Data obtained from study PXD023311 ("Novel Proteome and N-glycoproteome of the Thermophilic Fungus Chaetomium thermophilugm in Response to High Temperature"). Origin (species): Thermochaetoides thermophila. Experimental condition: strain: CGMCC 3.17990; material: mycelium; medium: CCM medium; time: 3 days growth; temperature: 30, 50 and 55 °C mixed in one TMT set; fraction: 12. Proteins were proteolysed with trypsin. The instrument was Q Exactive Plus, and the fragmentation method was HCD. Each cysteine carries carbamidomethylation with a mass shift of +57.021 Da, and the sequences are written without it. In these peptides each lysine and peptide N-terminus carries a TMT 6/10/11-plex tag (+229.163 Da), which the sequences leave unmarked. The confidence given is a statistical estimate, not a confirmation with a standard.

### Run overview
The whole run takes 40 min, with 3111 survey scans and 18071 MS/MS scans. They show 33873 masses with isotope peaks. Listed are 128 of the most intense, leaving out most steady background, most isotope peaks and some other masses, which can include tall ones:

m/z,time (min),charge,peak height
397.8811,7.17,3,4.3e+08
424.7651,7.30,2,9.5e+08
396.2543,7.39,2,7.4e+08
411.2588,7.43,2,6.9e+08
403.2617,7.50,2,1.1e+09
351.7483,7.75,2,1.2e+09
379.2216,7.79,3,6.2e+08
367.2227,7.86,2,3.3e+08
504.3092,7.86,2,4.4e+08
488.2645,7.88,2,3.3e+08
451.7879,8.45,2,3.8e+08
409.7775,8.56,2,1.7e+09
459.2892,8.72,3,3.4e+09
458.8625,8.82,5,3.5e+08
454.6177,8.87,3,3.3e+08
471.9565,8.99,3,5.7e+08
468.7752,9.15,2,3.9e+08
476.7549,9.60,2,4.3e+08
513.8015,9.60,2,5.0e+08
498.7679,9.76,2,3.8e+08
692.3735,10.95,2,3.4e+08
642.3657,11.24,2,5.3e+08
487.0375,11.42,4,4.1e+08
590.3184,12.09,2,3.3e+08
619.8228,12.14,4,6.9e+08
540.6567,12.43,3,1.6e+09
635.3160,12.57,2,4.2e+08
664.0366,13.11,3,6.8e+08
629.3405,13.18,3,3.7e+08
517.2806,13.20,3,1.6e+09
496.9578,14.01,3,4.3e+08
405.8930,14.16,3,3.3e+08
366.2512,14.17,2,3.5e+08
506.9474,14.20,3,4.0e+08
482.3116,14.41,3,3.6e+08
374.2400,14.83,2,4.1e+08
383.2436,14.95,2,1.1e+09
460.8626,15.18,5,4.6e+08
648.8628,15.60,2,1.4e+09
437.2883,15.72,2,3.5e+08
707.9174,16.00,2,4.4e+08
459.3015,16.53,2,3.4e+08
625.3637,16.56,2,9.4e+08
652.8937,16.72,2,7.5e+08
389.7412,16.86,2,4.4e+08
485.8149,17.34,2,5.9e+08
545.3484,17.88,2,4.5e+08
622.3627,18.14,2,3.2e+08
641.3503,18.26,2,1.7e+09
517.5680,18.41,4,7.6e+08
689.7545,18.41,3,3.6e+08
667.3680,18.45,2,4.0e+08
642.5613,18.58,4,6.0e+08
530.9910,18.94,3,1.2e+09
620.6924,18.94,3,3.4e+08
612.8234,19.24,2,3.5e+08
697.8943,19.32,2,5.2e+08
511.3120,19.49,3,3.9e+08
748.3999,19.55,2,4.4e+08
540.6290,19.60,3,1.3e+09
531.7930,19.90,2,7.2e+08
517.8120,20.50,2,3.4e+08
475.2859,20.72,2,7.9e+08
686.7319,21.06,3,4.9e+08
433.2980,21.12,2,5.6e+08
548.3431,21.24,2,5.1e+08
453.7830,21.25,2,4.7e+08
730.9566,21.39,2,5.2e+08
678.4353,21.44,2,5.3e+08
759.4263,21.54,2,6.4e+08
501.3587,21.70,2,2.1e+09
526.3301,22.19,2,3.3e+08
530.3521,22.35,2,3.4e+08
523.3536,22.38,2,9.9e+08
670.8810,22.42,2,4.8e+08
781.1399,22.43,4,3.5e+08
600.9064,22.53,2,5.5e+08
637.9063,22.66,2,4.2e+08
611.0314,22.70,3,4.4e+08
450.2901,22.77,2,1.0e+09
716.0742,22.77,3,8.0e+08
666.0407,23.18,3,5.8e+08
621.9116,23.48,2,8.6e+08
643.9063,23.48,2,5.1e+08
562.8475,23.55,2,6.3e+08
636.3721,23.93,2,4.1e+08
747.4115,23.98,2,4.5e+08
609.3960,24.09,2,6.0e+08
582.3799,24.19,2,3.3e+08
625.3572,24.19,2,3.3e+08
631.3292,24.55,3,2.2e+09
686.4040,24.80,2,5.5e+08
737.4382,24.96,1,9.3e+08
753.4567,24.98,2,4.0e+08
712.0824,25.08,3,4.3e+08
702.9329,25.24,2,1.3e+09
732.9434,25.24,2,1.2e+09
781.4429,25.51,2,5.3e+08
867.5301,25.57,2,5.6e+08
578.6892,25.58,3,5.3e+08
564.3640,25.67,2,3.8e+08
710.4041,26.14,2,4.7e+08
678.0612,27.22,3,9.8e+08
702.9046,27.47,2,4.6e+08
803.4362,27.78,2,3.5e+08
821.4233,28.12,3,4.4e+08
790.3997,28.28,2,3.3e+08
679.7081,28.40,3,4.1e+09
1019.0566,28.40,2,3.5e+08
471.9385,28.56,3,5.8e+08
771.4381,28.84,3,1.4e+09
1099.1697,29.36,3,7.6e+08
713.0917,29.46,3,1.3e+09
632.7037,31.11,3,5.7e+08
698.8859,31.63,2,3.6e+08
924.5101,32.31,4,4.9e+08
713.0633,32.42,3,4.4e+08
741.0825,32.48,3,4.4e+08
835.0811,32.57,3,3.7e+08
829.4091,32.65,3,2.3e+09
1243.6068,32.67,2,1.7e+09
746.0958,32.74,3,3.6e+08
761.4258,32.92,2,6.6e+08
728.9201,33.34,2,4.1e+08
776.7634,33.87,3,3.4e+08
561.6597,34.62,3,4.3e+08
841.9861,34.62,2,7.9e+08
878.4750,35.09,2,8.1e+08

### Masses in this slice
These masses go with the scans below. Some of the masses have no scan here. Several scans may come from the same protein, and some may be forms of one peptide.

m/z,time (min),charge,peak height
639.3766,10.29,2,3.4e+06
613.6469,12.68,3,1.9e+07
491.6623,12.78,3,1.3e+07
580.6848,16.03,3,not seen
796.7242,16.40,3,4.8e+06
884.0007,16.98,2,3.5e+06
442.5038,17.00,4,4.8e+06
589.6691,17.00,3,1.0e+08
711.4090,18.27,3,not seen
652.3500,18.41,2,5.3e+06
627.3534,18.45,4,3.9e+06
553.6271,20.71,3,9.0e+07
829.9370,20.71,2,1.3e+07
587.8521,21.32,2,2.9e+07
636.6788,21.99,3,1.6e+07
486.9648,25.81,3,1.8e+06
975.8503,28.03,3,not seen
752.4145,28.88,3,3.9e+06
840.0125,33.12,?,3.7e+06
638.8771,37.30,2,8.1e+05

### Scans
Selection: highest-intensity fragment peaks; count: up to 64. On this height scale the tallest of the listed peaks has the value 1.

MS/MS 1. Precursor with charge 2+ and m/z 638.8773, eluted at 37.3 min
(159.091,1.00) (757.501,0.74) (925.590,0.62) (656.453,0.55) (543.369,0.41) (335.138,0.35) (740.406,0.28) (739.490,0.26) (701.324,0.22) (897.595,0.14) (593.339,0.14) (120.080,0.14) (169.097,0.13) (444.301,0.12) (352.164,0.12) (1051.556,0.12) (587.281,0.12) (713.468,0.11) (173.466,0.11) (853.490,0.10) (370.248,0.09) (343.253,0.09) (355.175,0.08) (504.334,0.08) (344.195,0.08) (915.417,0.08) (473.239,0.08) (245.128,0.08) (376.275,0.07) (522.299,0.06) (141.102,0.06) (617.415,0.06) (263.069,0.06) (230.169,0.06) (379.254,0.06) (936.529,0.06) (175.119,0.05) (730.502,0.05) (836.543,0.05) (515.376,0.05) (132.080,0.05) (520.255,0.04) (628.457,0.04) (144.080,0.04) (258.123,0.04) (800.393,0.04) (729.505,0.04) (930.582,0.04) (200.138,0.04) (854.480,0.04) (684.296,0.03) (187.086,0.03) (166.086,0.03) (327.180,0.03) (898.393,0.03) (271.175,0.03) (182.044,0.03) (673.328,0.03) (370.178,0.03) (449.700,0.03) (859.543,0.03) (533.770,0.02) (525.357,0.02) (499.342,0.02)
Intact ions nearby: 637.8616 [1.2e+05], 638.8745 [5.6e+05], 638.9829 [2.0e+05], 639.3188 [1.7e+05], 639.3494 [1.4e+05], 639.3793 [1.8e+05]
Top hit: LTVITPAWF
P(correct): 99%
Alternative assignments: -
Fragment ions: 166.086 (y1), 352.164 (y2), 520.255 (y4), 343.253 (b1), 444.301 (b2), 543.369 (b3), 656.453 (b4), 757.501 (b5), 925.590 (b7), 525.357 (b3-18), 739.490 (b5-18), 836.543 (b6-18), 515.376 (a3), 628.457 (a4), 729.505 (a5), 897.595 (a7), 141.102 (internal PA-28), 169.097 (internal PA), 258.123 (internal AW), 355.175 (internal PAW), 120.080 (imm. F), 159.091 (imm. W), 230.169 (tag ion)

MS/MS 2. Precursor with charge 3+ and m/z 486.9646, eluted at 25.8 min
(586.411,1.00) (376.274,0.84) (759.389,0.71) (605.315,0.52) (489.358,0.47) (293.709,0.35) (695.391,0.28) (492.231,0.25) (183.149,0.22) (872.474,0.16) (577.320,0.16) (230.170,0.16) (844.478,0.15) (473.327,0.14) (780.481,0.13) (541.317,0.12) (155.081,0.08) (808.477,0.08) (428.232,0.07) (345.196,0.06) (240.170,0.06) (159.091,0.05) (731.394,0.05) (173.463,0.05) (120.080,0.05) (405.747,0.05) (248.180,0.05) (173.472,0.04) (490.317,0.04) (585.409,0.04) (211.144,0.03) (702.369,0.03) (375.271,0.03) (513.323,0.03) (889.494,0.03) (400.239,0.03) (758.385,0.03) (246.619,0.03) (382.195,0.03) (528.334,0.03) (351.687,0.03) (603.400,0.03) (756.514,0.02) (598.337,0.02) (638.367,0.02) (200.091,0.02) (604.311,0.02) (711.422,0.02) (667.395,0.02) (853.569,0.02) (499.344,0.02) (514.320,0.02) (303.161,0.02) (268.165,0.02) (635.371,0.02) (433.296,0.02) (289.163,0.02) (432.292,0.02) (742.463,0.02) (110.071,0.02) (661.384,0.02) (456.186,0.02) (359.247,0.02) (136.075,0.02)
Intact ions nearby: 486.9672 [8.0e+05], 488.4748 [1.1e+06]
Top hit: DM[Oxidation]LPGLPIK via the M+1 peak
P(correct): 99%
Alternative assignments: -
Fragment ions: 376.274 (y1), 489.358 (y2), 586.411 (y3), 293.709 (y3^2), 756.514 (y5), 853.569 (y6), 345.196 (b1), 492.231 (b2), 605.315 (b3), 702.369 (b4), 759.389 (b5), 872.474 (b6), 359.247 (y1-17), 428.232 (b2-64), 541.317 (b3-64), 638.367 (b4-64), 695.391 (b5-64), 808.477 (b6-64), 577.320 (a3), 731.394 (a5), 844.478 (a6), 155.081 (internal PG), 183.149 (internal LP-28), 211.144 (internal LP), 268.165 (internal LPG), 230.170 (tag ion)

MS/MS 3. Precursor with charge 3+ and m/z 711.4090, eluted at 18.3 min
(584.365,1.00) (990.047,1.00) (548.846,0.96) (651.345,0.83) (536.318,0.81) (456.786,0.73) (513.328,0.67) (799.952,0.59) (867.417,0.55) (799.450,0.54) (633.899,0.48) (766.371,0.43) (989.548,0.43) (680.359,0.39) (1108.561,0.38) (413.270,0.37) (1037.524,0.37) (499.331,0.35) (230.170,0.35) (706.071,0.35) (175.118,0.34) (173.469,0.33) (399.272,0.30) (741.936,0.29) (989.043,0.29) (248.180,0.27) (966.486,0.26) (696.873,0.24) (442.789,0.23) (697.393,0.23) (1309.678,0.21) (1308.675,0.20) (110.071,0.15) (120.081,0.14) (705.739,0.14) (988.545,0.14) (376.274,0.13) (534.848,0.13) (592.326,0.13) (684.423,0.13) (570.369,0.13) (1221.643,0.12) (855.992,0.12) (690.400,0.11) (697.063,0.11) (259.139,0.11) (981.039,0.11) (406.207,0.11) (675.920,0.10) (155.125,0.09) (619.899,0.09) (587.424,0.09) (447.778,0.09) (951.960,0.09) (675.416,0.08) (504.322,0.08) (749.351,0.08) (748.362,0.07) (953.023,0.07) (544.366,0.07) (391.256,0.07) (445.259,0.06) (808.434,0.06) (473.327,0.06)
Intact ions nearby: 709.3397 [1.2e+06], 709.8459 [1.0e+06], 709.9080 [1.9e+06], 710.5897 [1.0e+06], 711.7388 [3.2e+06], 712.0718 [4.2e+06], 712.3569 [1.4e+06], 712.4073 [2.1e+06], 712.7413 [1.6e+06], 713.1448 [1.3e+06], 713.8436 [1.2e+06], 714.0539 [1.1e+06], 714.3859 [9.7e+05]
Top hit: KTHSLAAVTNDIFTR
P(correct): 99%
Alternative assignments: -
Fragment ions: 175.118 (y1), 536.318 (y4), 651.345 (y5), 587.424 (b1), 413.270 (b3^2), 456.786 (b4^2), 513.328 (b5^2), 548.846 (b6^2), 584.365 (b7^2), 633.899 (b8^2), 684.423 (b9^2), 259.139 (y2-17), 406.207 (y3-17), 748.362 (y6-17), 447.778 (b4-18^2), 504.322 (b5-18^2), 675.416 (b9-18^2), 705.739 (prec-17^3), 110.071 (imm. H), 120.081 (imm. F), 230.170 (tag ion), 675.920 (b9-18^2 M+1)

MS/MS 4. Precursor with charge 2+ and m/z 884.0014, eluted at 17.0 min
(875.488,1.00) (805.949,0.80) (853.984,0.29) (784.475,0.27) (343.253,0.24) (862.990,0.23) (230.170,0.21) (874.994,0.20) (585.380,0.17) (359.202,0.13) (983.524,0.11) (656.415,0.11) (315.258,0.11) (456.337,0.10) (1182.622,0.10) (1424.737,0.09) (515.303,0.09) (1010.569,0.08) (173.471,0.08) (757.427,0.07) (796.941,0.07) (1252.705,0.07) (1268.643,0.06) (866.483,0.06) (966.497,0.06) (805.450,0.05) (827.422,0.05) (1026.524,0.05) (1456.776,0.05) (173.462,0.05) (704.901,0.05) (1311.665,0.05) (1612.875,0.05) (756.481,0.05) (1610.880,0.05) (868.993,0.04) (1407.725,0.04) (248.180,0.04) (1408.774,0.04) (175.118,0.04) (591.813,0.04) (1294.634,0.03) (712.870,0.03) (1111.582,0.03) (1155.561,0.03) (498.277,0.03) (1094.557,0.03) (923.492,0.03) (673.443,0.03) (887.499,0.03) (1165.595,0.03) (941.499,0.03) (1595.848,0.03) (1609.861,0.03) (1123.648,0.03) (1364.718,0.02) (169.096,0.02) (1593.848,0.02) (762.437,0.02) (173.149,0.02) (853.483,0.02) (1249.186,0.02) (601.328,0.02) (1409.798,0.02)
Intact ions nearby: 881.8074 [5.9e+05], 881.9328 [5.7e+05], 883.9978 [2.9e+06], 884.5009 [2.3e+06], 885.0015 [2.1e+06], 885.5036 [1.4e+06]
Top hit: IIEAQPELERPSR
P(correct): 99%
Alternative assignments: -
Fragment ions: 175.118 (y1), 359.202 (y3), 515.303 (y4), 757.427 (y6), 983.524 (y8), 1111.582 (y9), 1182.622 (y10), 591.813 (y10^2), 1311.665 (y11), 1424.737 (y12), 712.870 (y12^2), 343.253 (b1), 456.337 (b2), 585.380 (b3), 656.415 (b4), 784.475 (b5), 1010.569 (b7), 1123.648 (b8), 1252.705 (b9), 704.901 (b10^2), 796.941 (b12^2), 498.277 (y4-17), 966.497 (y8-17), 1094.557 (y9-17), 1165.595 (y10-17), 1294.634 (y11-17), 1407.725 (y12-17), 315.258 (a1), 756.481 (a5), 874.994 (prec-18^2), 875.488 (prec-17^2), 230.170 (tag ion)

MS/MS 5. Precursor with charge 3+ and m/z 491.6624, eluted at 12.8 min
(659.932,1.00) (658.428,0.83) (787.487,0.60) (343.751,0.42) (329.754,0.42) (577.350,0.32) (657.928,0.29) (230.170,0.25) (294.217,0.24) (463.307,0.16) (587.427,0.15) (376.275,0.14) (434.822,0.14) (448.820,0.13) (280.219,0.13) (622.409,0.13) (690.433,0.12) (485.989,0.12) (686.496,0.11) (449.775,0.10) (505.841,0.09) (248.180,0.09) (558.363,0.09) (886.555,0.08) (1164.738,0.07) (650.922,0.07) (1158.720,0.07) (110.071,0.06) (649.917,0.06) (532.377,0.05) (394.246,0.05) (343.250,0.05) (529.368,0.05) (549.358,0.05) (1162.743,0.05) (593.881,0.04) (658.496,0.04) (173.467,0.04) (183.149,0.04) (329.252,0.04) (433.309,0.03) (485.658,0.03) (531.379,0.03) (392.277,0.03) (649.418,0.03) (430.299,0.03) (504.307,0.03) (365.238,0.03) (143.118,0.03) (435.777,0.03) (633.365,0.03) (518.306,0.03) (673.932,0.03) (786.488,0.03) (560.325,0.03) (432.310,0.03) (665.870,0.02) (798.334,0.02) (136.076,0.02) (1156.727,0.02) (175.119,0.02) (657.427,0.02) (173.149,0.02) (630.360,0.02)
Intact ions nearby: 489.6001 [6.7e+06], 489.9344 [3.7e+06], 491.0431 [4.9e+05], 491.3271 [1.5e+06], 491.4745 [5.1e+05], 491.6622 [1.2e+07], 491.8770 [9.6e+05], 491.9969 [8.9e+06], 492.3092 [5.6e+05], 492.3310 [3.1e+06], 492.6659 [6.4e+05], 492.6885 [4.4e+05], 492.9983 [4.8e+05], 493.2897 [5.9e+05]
Top hit: KVPLNSK
P(correct): 99%
Alternative assignments: -
Fragment ions: 376.275 (y1), 463.307 (y2), 577.350 (y3), 690.433 (y4), 787.487 (y5), 394.246 (y5^2), 886.555 (y6), 587.427 (b1), 294.217 (b1^2), 686.496 (b2), 343.751 (b2^2), 392.277 (b3^2), 448.820 (b4^2), 505.841 (b5^2), 549.358 (b6^2), 560.325 (y3-17), 658.496 (a2), 485.658 (prec-18^3), 485.989 (prec-17^3), 230.170 (tag ion)

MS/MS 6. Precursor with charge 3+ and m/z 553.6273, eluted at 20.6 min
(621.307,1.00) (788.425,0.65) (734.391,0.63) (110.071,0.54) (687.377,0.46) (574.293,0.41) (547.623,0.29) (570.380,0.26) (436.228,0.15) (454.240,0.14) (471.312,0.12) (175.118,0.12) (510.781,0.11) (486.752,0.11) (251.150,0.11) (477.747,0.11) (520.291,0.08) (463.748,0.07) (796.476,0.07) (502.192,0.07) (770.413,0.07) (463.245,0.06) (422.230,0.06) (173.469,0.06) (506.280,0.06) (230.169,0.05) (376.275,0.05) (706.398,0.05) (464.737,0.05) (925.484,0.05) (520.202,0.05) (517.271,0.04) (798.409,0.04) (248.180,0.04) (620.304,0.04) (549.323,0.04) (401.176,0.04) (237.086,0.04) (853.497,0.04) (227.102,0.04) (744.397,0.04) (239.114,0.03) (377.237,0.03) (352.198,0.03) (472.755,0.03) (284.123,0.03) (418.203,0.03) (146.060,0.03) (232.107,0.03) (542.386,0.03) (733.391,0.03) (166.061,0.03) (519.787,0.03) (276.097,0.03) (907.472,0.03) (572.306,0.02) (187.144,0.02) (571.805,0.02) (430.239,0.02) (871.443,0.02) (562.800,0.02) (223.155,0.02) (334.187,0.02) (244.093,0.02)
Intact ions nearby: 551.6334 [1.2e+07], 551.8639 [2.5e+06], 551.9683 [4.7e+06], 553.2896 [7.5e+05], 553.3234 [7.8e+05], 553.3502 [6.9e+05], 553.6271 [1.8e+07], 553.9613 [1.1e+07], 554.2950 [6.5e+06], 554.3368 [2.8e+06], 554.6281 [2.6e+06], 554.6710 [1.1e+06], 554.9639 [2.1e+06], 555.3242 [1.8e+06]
Top hit: FEDLHTLGVNER
P(correct): 99%
Alternative assignments: -
Fragment ions: 175.118 (y1), 418.203 (y3), 517.271 (y4), 574.293 (y5), 687.377 (y6), 788.425 (y7), 925.484 (y8), 463.245 (y8^2), 519.787 (y9^2), 377.237 (b1), 506.280 (b2), 621.307 (b3), 734.391 (b4), 871.443 (b5), 436.228 (b5^2), 486.752 (b6^2), 571.805 (b8^2), 401.176 (y3-17), 770.413 (y7-18), 907.472 (y8-18), 454.240 (y8-18^2), 510.781 (y9-18^2), 477.747 (b6-18^2), 562.800 (b8-18^2), 706.398 (a4), 547.623 (prec-18^3), 223.155 (internal LH-28), 239.114 (internal HT), 244.093 (internal NE), 251.150 (internal LH), 334.187 (internal LHT-18), 352.198 (internal LHT), 110.071 (imm. H), 230.169 (tag ion), 463.748 (y8^2 M+1), 572.306 (b8^2 M+1)

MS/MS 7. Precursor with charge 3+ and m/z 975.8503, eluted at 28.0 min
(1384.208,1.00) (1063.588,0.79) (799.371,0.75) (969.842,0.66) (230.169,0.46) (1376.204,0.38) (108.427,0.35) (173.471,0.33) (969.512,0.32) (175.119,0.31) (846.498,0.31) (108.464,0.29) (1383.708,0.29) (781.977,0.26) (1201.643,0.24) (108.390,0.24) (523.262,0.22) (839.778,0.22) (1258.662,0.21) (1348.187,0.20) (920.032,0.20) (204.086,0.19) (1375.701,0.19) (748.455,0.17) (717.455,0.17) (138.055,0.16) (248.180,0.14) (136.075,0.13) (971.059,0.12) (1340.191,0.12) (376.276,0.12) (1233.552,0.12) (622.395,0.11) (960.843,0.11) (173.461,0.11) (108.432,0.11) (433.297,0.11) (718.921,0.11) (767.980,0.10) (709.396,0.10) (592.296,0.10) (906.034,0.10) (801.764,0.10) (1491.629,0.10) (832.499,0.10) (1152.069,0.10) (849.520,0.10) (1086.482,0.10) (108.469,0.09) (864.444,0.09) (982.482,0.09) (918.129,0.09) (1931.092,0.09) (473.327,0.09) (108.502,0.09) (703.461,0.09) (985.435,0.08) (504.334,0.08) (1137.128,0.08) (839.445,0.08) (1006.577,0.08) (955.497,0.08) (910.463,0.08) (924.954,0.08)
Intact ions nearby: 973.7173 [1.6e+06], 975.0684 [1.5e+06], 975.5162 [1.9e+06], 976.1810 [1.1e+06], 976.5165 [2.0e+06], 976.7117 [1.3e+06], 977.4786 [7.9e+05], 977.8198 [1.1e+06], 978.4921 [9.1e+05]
Top hit: unknown

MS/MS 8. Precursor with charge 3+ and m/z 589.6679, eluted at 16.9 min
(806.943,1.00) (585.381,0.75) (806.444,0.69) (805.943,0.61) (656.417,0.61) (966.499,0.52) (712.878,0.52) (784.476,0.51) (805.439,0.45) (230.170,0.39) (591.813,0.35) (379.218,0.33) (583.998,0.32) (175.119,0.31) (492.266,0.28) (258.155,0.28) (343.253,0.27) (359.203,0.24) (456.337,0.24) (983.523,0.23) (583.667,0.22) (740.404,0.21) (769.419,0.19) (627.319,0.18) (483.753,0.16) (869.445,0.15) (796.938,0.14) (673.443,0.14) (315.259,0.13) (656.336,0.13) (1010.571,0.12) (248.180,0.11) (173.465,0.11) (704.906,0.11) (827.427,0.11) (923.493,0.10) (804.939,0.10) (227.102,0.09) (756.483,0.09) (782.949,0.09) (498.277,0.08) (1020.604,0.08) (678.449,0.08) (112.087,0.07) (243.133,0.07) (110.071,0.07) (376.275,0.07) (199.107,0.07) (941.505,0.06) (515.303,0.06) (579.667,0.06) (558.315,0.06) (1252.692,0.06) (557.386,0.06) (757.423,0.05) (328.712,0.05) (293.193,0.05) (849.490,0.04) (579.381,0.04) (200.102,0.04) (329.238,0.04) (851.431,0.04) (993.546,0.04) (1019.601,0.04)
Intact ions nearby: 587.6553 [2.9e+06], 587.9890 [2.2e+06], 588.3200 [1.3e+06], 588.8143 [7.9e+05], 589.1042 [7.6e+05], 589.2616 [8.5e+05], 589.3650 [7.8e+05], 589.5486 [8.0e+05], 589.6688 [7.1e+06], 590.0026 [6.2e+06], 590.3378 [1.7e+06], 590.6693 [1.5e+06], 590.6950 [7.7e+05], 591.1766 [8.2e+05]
Same neutral mass as scan 4, at another charge and at about the same time. The peaks in common include scan 4's b12^2, y1, y3, y4, y6, y8, y10^2 and y12^2.
Top hit: IIEAQPELERPSR
P(correct): 99%
Alternative assignments: -
Fragment ions: 175.119 (y1), 359.203 (y3), 515.303 (y4), 258.155 (y4^2), 757.423 (y6), 379.218 (y6^2), 983.523 (y8), 492.266 (y8^2), 591.813 (y10^2), 656.336 (y11^2), 712.878 (y12^2), 343.253 (b1), 456.337 (b2), 585.381 (b3), 656.417 (b4), 784.476 (b5), 1010.571 (b7), 1252.692 (b9), 704.906 (b10^2), 796.938 (b12^2), 498.277 (y4-17), 627.319 (y5-17), 740.404 (y6-17), 869.445 (y7-17), 966.499 (y8-17), 483.753 (y8-17^2), 993.546 (b7-17), 315.259 (a1), 557.386 (a3), 756.483 (a5), 583.667 (prec-18^3), 583.998 (prec-17^3), 199.107 (internal PE-28), 200.102 (internal AQ), 227.102 (internal PE), 243.133 (internal IE), 112.087 (imm. R-17), 230.170 (tag ion)

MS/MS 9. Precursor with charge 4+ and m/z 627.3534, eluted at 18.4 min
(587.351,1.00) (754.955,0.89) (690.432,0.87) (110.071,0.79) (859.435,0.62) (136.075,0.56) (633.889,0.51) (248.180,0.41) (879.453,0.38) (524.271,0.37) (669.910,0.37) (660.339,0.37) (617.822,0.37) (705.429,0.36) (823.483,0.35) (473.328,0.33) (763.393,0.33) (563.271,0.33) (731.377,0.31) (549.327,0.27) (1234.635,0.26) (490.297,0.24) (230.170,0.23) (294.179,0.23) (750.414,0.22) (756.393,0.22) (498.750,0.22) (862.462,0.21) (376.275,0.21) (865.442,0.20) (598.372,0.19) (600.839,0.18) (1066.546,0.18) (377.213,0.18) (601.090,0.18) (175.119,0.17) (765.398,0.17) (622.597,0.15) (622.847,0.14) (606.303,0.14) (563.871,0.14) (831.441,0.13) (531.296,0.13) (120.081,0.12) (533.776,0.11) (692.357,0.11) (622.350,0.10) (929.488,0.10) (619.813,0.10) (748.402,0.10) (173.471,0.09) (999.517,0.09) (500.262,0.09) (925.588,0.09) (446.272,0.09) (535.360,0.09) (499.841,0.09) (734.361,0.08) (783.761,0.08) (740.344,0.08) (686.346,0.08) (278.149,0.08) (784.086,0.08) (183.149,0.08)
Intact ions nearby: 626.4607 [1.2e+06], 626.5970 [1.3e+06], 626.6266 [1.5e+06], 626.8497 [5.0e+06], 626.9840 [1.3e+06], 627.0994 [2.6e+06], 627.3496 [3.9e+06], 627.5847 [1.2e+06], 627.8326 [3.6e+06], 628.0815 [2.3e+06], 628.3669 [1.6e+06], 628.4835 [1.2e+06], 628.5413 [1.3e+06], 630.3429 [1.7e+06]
Top hit: TAEEAQHELAGGRPELLPK via the M+2 peak
P(correct): 99%
Alternative assignments: -
Fragment ions: 376.275 (y1), 473.328 (y2), 925.588 (y6), 598.372 (y9^2), 633.889 (y10^2), 690.432 (y11^2), 754.955 (y12^2), 823.483 (y13^2), 549.327 (y13^3), 531.296 (b3), 660.339 (b4), 731.377 (b5), 859.435 (b6), 498.750 (b7^2), 563.271 (b8^2), 619.813 (b9^2), 831.441 (a6), 622.350 (prec-18^4), 622.597 (prec-17^4), 110.071 (imm. H), 230.170 (tag ion), 622.847 (prec-17^4 M+1)

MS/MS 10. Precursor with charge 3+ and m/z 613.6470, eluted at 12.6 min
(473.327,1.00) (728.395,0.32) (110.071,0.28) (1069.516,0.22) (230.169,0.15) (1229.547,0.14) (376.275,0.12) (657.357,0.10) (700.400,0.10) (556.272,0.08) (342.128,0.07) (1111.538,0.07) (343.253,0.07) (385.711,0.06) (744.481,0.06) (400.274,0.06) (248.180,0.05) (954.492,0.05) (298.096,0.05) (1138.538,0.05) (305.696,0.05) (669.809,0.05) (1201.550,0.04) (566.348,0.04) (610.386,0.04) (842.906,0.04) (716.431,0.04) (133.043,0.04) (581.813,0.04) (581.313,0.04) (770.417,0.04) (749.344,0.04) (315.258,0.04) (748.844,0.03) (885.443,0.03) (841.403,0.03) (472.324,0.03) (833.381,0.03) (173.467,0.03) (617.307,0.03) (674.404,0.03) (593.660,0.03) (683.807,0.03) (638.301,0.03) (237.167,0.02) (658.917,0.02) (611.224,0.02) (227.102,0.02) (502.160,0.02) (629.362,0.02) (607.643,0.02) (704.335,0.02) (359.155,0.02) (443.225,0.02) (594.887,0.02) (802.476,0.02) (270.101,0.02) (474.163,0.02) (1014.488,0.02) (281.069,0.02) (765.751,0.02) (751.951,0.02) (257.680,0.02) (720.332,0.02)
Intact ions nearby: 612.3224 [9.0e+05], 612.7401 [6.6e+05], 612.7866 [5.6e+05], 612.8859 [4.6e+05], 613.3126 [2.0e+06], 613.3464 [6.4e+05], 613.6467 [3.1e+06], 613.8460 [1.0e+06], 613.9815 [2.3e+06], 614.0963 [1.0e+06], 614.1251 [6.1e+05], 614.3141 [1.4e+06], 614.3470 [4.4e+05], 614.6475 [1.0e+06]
Top hit: IGPCAPEDCHPK
P(correct): 99%
Alternative assignments: -
Fragment ions: 376.275 (y1), 473.327 (y2), 237.167 (y2^2), 610.386 (y3), 305.696 (y3^2), 770.417 (y4), 385.711 (y4^2), 885.443 (y5), 443.225 (y5^2), 1014.488 (y6), 1111.538 (y7), 556.272 (y7^2), 720.332 (y10^2), 748.844 (y11^2), 343.253 (b1), 400.274 (b2), 657.357 (b4), 728.395 (b5), 954.492 (b7), 1069.516 (b8), 1229.547 (b9), 683.807 (b10^2), 315.258 (a1), 629.362 (a4), 700.400 (a5), 1201.550 (a9), 607.643 (prec-18^3), 227.102 (internal PE), 270.101 (internal CH-28), 298.096 (internal CH), 342.128 (internal PED), 502.160 (internal PEDC), 110.071 (imm. H), 133.043 (imm. C(cam)), 230.169 (tag ion), 749.344 (y11^2 M+1)

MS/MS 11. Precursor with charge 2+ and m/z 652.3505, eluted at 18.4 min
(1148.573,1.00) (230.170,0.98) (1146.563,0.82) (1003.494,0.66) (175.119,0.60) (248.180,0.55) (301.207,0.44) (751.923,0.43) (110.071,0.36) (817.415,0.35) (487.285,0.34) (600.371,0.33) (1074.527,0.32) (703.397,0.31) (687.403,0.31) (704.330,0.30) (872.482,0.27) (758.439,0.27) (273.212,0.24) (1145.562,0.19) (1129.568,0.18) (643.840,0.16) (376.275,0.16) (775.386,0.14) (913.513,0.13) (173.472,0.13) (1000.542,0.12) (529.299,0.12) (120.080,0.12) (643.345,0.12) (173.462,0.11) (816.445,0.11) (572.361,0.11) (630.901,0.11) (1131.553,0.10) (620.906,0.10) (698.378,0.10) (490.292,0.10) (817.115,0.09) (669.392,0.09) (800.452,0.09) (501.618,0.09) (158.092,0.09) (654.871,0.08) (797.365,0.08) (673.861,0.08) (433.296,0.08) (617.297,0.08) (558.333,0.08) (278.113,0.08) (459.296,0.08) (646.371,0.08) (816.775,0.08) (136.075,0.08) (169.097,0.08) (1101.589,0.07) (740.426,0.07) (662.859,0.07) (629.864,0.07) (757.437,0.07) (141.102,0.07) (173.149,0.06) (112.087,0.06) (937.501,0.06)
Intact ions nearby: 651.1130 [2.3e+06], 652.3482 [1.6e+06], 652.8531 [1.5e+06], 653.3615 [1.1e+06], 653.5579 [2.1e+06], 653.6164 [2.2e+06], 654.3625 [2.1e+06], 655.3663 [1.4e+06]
Top hit: AWLSANQER
P(correct): 99%
Alternative assignments: -
Fragment ions: 175.119 (y1), 617.297 (y5), 704.330 (y6), 817.415 (y7), 1003.494 (y8), 301.207 (b1), 487.285 (b2), 600.371 (b3), 687.403 (b4), 758.439 (b5), 872.482 (b6), 1000.542 (b7), 158.092 (y1-17), 669.392 (b4-18), 740.426 (b5-18), 273.212 (a1), 459.296 (a2), 643.345 (prec-18^2), 643.840 (prec-17^2), 112.087 (imm. R-17), 230.170 (tag ion)

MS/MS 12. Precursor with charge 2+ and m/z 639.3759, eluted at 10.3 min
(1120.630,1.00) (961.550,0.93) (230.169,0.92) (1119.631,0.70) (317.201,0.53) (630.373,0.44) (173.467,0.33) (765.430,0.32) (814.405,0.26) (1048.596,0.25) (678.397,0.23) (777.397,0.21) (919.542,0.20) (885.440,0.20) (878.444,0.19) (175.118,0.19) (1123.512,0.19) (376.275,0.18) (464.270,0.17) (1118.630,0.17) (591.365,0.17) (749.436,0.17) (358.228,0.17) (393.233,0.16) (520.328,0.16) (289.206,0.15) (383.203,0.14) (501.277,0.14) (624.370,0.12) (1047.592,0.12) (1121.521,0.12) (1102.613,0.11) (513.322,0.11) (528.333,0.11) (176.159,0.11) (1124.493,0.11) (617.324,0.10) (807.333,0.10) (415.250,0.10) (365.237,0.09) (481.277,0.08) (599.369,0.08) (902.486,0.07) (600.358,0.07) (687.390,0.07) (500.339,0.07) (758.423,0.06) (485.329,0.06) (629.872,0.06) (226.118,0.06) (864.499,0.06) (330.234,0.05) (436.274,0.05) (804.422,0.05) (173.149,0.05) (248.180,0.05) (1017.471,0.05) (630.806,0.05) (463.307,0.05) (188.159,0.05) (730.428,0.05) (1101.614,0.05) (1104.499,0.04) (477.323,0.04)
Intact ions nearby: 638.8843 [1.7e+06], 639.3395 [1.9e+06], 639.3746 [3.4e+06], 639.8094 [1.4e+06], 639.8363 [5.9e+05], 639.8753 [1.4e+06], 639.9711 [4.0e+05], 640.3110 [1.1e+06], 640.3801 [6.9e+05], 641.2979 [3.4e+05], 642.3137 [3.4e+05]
Top hit: SPVSSAGSK
P(correct): 99%
Alternative assignments: -
Fragment ions: 376.275 (y1), 463.307 (y2), 520.328 (y3), 591.365 (y4), 678.397 (y5), 765.430 (y6), 864.499 (y7), 961.550 (y8), 481.277 (y8^2), 317.201 (b1), 513.322 (b3), 600.358 (b4), 687.390 (b5), 758.423 (b6), 289.206 (a1), 485.329 (a3), 730.428 (a6), 630.373 (prec-18^2), 230.169 (tag ion)
Another precursor seems to contribute: YAPSETPQR (2+), giving 175.118 (y1), 464.270 (b2), 501.277 (y4), 777.397 (b5), 814.405 (y7), 878.444 (b6), 885.440 (y8)

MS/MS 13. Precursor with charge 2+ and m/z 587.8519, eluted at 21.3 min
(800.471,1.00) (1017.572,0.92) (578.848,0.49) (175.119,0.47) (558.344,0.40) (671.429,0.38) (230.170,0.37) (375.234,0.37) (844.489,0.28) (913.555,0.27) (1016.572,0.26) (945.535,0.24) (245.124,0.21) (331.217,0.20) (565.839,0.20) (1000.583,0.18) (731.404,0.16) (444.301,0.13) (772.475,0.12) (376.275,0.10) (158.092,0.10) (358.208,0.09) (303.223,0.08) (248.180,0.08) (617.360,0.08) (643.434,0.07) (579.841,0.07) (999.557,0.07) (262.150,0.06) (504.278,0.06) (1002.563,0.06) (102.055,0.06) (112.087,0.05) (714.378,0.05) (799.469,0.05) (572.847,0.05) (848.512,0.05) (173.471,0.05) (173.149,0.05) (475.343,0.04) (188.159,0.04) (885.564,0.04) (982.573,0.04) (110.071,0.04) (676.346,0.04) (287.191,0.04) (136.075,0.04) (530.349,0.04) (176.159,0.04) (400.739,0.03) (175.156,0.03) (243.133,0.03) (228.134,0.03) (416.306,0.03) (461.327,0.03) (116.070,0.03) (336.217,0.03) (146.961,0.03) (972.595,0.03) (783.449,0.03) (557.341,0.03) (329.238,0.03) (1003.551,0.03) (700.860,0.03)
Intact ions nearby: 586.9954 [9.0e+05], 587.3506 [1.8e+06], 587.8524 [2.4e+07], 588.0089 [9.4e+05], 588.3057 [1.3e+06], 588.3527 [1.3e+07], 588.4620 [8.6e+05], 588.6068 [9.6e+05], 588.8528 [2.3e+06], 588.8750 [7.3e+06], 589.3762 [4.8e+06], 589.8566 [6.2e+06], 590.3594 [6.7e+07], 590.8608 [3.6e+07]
Top hit: TLNLELSR
P(correct): 99%
Alternative assignments: -
Fragment ions: 175.119 (y1), 262.150 (y2), 375.234 (y3), 504.278 (y4), 617.360 (y5), 731.404 (y6), 844.489 (y7), 331.217 (b1), 444.301 (b2), 558.344 (b3), 671.429 (b4), 800.471 (b5), 913.555 (b6), 1000.583 (b7), 158.092 (y1-17), 245.124 (y2-17), 358.208 (y3-17), 714.378 (y6-17), 783.449 (b5-17), 982.573 (b7-18), 303.223 (a1), 416.306 (a2), 530.349 (a3), 643.434 (a4), 772.475 (a5), 885.564 (a6), 972.595 (a7), 578.848 (prec-18^2), 228.134 (internal LN), 243.133 (internal LE), 102.055 (imm. E), 112.087 (imm. R-17), 230.170 (tag ion)

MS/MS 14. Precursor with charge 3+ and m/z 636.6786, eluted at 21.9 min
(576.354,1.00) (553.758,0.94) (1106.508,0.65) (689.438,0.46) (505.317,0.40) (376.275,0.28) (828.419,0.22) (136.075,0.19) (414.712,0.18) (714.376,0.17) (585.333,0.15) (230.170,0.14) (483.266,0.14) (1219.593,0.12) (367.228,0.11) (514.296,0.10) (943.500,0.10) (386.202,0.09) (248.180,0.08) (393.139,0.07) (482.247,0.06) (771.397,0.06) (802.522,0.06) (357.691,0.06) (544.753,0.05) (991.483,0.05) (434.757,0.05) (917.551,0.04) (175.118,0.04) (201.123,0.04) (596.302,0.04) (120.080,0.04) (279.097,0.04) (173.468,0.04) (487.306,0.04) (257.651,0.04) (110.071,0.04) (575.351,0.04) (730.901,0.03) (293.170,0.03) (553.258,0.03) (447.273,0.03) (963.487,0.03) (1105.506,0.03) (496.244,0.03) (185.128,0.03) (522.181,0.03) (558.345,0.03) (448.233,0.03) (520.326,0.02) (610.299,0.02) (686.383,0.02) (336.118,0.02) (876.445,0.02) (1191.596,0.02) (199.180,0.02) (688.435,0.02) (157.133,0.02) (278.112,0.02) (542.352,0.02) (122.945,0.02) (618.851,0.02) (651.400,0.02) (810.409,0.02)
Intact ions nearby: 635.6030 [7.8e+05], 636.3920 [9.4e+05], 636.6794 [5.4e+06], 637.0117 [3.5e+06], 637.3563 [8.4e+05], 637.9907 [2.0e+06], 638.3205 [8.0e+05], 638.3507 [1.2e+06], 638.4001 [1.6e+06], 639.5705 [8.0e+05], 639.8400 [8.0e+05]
Top hit: HFAEGGYDIIAEK
P(correct): 99%
Alternative assignments: -
Fragment ions: 376.275 (y1), 505.317 (y2), 576.354 (y3), 689.438 (y4), 802.522 (y5), 917.551 (y6), 367.228 (b1), 514.296 (b2), 257.651 (b2^2), 585.333 (b3), 293.170 (b3^2), 714.376 (b4), 357.691 (b4^2), 771.397 (b5), 386.202 (b5^2), 828.419 (b6), 414.712 (b6^2), 991.483 (b7), 496.244 (b7^2), 1106.508 (b8), 553.758 (b8^2), 1219.593 (b9), 610.299 (b9^2), 487.306 (y2-18), 558.345 (y3-18), 810.409 (b6-18), 544.753 (b8-18^2), 686.383 (a4), 963.487 (a7), 1191.596 (a9), 157.133 (internal IA-28), 185.128 (internal IA), 278.112 (internal GGY), 279.097 (internal YD), 336.118 (internal GYD), 393.139 (internal GGYD), 110.071 (imm. H), 120.080 (imm. F), 136.075 (imm. Y), 230.170 (tag ion)

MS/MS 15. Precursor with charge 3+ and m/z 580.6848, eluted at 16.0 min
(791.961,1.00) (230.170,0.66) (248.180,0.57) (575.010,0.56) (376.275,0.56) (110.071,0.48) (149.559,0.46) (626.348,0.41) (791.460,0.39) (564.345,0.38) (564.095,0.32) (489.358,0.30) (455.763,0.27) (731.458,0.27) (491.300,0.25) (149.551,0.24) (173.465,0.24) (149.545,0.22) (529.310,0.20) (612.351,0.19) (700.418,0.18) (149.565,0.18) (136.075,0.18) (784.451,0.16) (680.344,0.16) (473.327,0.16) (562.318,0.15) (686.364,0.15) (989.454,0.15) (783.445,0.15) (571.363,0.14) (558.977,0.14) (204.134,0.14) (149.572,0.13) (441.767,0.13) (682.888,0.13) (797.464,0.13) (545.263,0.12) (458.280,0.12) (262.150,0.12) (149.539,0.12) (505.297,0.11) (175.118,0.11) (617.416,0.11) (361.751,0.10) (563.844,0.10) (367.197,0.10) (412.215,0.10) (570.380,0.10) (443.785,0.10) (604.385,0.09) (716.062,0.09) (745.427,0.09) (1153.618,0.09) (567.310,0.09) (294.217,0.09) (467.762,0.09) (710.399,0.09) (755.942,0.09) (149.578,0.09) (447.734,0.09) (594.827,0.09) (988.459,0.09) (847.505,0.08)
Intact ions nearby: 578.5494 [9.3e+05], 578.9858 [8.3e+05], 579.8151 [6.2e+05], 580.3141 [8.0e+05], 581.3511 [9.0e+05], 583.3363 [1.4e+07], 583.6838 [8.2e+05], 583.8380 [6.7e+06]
Top hit: KYCVNQLK
P(correct): 99%
Alternative assignments: -
Fragment ions: 376.275 (y1), 489.358 (y2), 617.416 (y3), 731.458 (y4), 1153.618 (y7), 294.217 (b1^2), 455.763 (b3^2), 505.297 (b4^2), 562.318 (b5^2), 626.348 (b6^2), 682.888 (b7^2), 575.010 (prec-17^3), 136.075 (imm. Y), 230.170 (tag ion)

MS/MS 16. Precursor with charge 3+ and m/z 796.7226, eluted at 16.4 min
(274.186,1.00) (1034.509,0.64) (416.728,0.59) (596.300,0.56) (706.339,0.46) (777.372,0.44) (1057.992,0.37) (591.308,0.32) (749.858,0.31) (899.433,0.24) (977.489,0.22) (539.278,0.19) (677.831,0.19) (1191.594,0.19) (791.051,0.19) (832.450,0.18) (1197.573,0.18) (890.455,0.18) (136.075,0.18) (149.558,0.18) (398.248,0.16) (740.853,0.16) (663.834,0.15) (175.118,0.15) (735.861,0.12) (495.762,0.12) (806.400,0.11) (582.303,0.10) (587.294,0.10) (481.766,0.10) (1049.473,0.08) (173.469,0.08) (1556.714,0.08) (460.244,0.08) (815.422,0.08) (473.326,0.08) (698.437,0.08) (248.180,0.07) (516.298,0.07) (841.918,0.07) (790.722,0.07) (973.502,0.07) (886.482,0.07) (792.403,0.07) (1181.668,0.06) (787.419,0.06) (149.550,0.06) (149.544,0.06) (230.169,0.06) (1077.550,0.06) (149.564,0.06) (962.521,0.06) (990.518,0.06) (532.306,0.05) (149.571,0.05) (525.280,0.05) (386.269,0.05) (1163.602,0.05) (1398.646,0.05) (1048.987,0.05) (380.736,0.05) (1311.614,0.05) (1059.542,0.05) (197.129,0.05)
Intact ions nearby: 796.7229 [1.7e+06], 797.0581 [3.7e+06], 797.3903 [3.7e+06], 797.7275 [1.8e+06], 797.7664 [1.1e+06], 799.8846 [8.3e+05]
Top hit: RYPADSASNYGSLADTTDVR
P(correct): 99%
Alternative assignments: -
Fragment ions: 175.118 (y1), 274.186 (y2), 591.308 (y5), 706.339 (y6), 777.372 (y7), 890.455 (y8), 977.489 (y9), 1034.509 (y10), 1197.573 (y11), 1311.614 (y12), 1398.646 (y13), 1556.714 (y15), 386.269 (b1), 832.450 (b5), 416.728 (b5^2), 460.244 (b6^2), 990.518 (b7), 495.762 (b7^2), 1077.550 (b8), 539.278 (b8^2), 1191.594 (b9), 596.300 (b9^2), 677.831 (b10^2), 749.858 (b12^2), 806.400 (b13^2), 841.918 (b14^2), 899.433 (b15^2), 1057.992 (b18^2), 532.306 (b2-17), 815.422 (b5-17), 1059.542 (b8-18), 587.294 (b9-18^2), 740.853 (b12-18^2), 1048.987 (b18-18^2), 1049.473 (b18-17^2), 962.521 (a7), 1163.602 (a9), 790.722 (prec-18^3), 791.051 (prec-17^3), 136.075 (imm. Y), 230.169 (tag ion)

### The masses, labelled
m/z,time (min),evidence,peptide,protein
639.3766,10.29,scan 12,SPVSSAGSK,Uncharacterized protein (G0SE46)
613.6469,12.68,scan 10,IGPCAPEDCHPK,Calcium-transporting ATPase (G0SBN4)
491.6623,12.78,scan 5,KVPLNSK,Calcium-transporting ATPase (G0SBN4)
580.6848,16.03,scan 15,KYCVNQLK,Uncharacterized protein (G0SFQ1)
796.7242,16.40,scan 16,RYPADSASNYGSLADTTDVR,Uncharacterized protein (G0SE46)
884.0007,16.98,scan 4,IIEAQPELERPSR,ATP-dependent RNA helicase (G0S5I5)
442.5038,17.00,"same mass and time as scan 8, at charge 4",IIEAQPELERPSR,ATP-dependent RNA helicase (G0S5I5)
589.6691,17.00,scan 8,IIEAQPELERPSR,ATP-dependent RNA helicase (G0S5I5)
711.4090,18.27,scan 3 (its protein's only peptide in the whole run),KTHSLAAVTNDIFTR,Urease accessory protein ureG-like protein (G0RZ97) (rests on one peptide)
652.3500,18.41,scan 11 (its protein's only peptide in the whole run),AWLSANQER,Putative cohesin complex protein (G0SCB6) (rests on one peptide)
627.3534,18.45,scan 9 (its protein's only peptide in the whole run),TAEEAQHELAGGRPELLPK via the M+2 peak,Uncharacterized protein (G0S4Q6) (rests on one peptide)
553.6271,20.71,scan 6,FEDLHTLGVNER,ATP-dependent RNA helicase (G0S5I5)
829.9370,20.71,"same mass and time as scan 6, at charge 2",FEDLHTLGVNER,ATP-dependent RNA helicase (G0S5I5)
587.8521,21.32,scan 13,TLNLELSR,Uncharacterized protein (G0SFQ1)
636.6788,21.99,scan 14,HFAEGGYDIIAEK,5-methyltetrahydropteroyltriglutamate-homocysteine S-methyltransferase-like protein (G0RYS8)
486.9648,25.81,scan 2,DM[Oxidation]LPGLPIK via the M+1 peak,ATP-dependent RNA helicase (G0S5I5)
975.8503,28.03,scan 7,no label,-
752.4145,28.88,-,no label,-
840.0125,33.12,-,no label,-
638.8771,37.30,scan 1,LTVITPAWF,5-methyltetrahydropteroyltriglutamate-homocysteine S-methyltransferase-like protein (G0RYS8)

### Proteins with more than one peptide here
- Scans 1 and 14: 2 peptides of 5-methyltetrahydropteroyltriglutamate-homocysteine S-methyltransferase-like protein (CTHT_0007760, G0RYS8, Chaetomium thermophilum). These scans cover residues 152-160 and 270-282 of its 401 residues.
- Scans 2, 4, 6 and 8: 3 peptides of ATP-dependent RNA helicase (CTHT_0033080, G0S5I5, Chaetomium thermophilum). These scans cover residues 76-87, 140-152 and 471-479 of its 632 residues.
- Scans 5 and 10: 2 peptides of Calcium-transporting ATPase (CTHT_0054200, G0SBN4, Chaetomium thermophilum). These scans cover residues 448-459 and 524-530 of its 995 residues.
- Scans 12 and 16: 2 peptides of Uncharacterized protein (CTHT_0062390, G0SE46, Chaetomium thermophilum). These scans cover residues 223-242 and 302-310 of its 393 residues.
- Scans 13 and 15: 2 peptides of Uncharacterized protein (CTHT_0071690, G0SFQ1, Chaetomium thermophilum). These scans cover residues 50-57 and 83-90 of its 395 residues.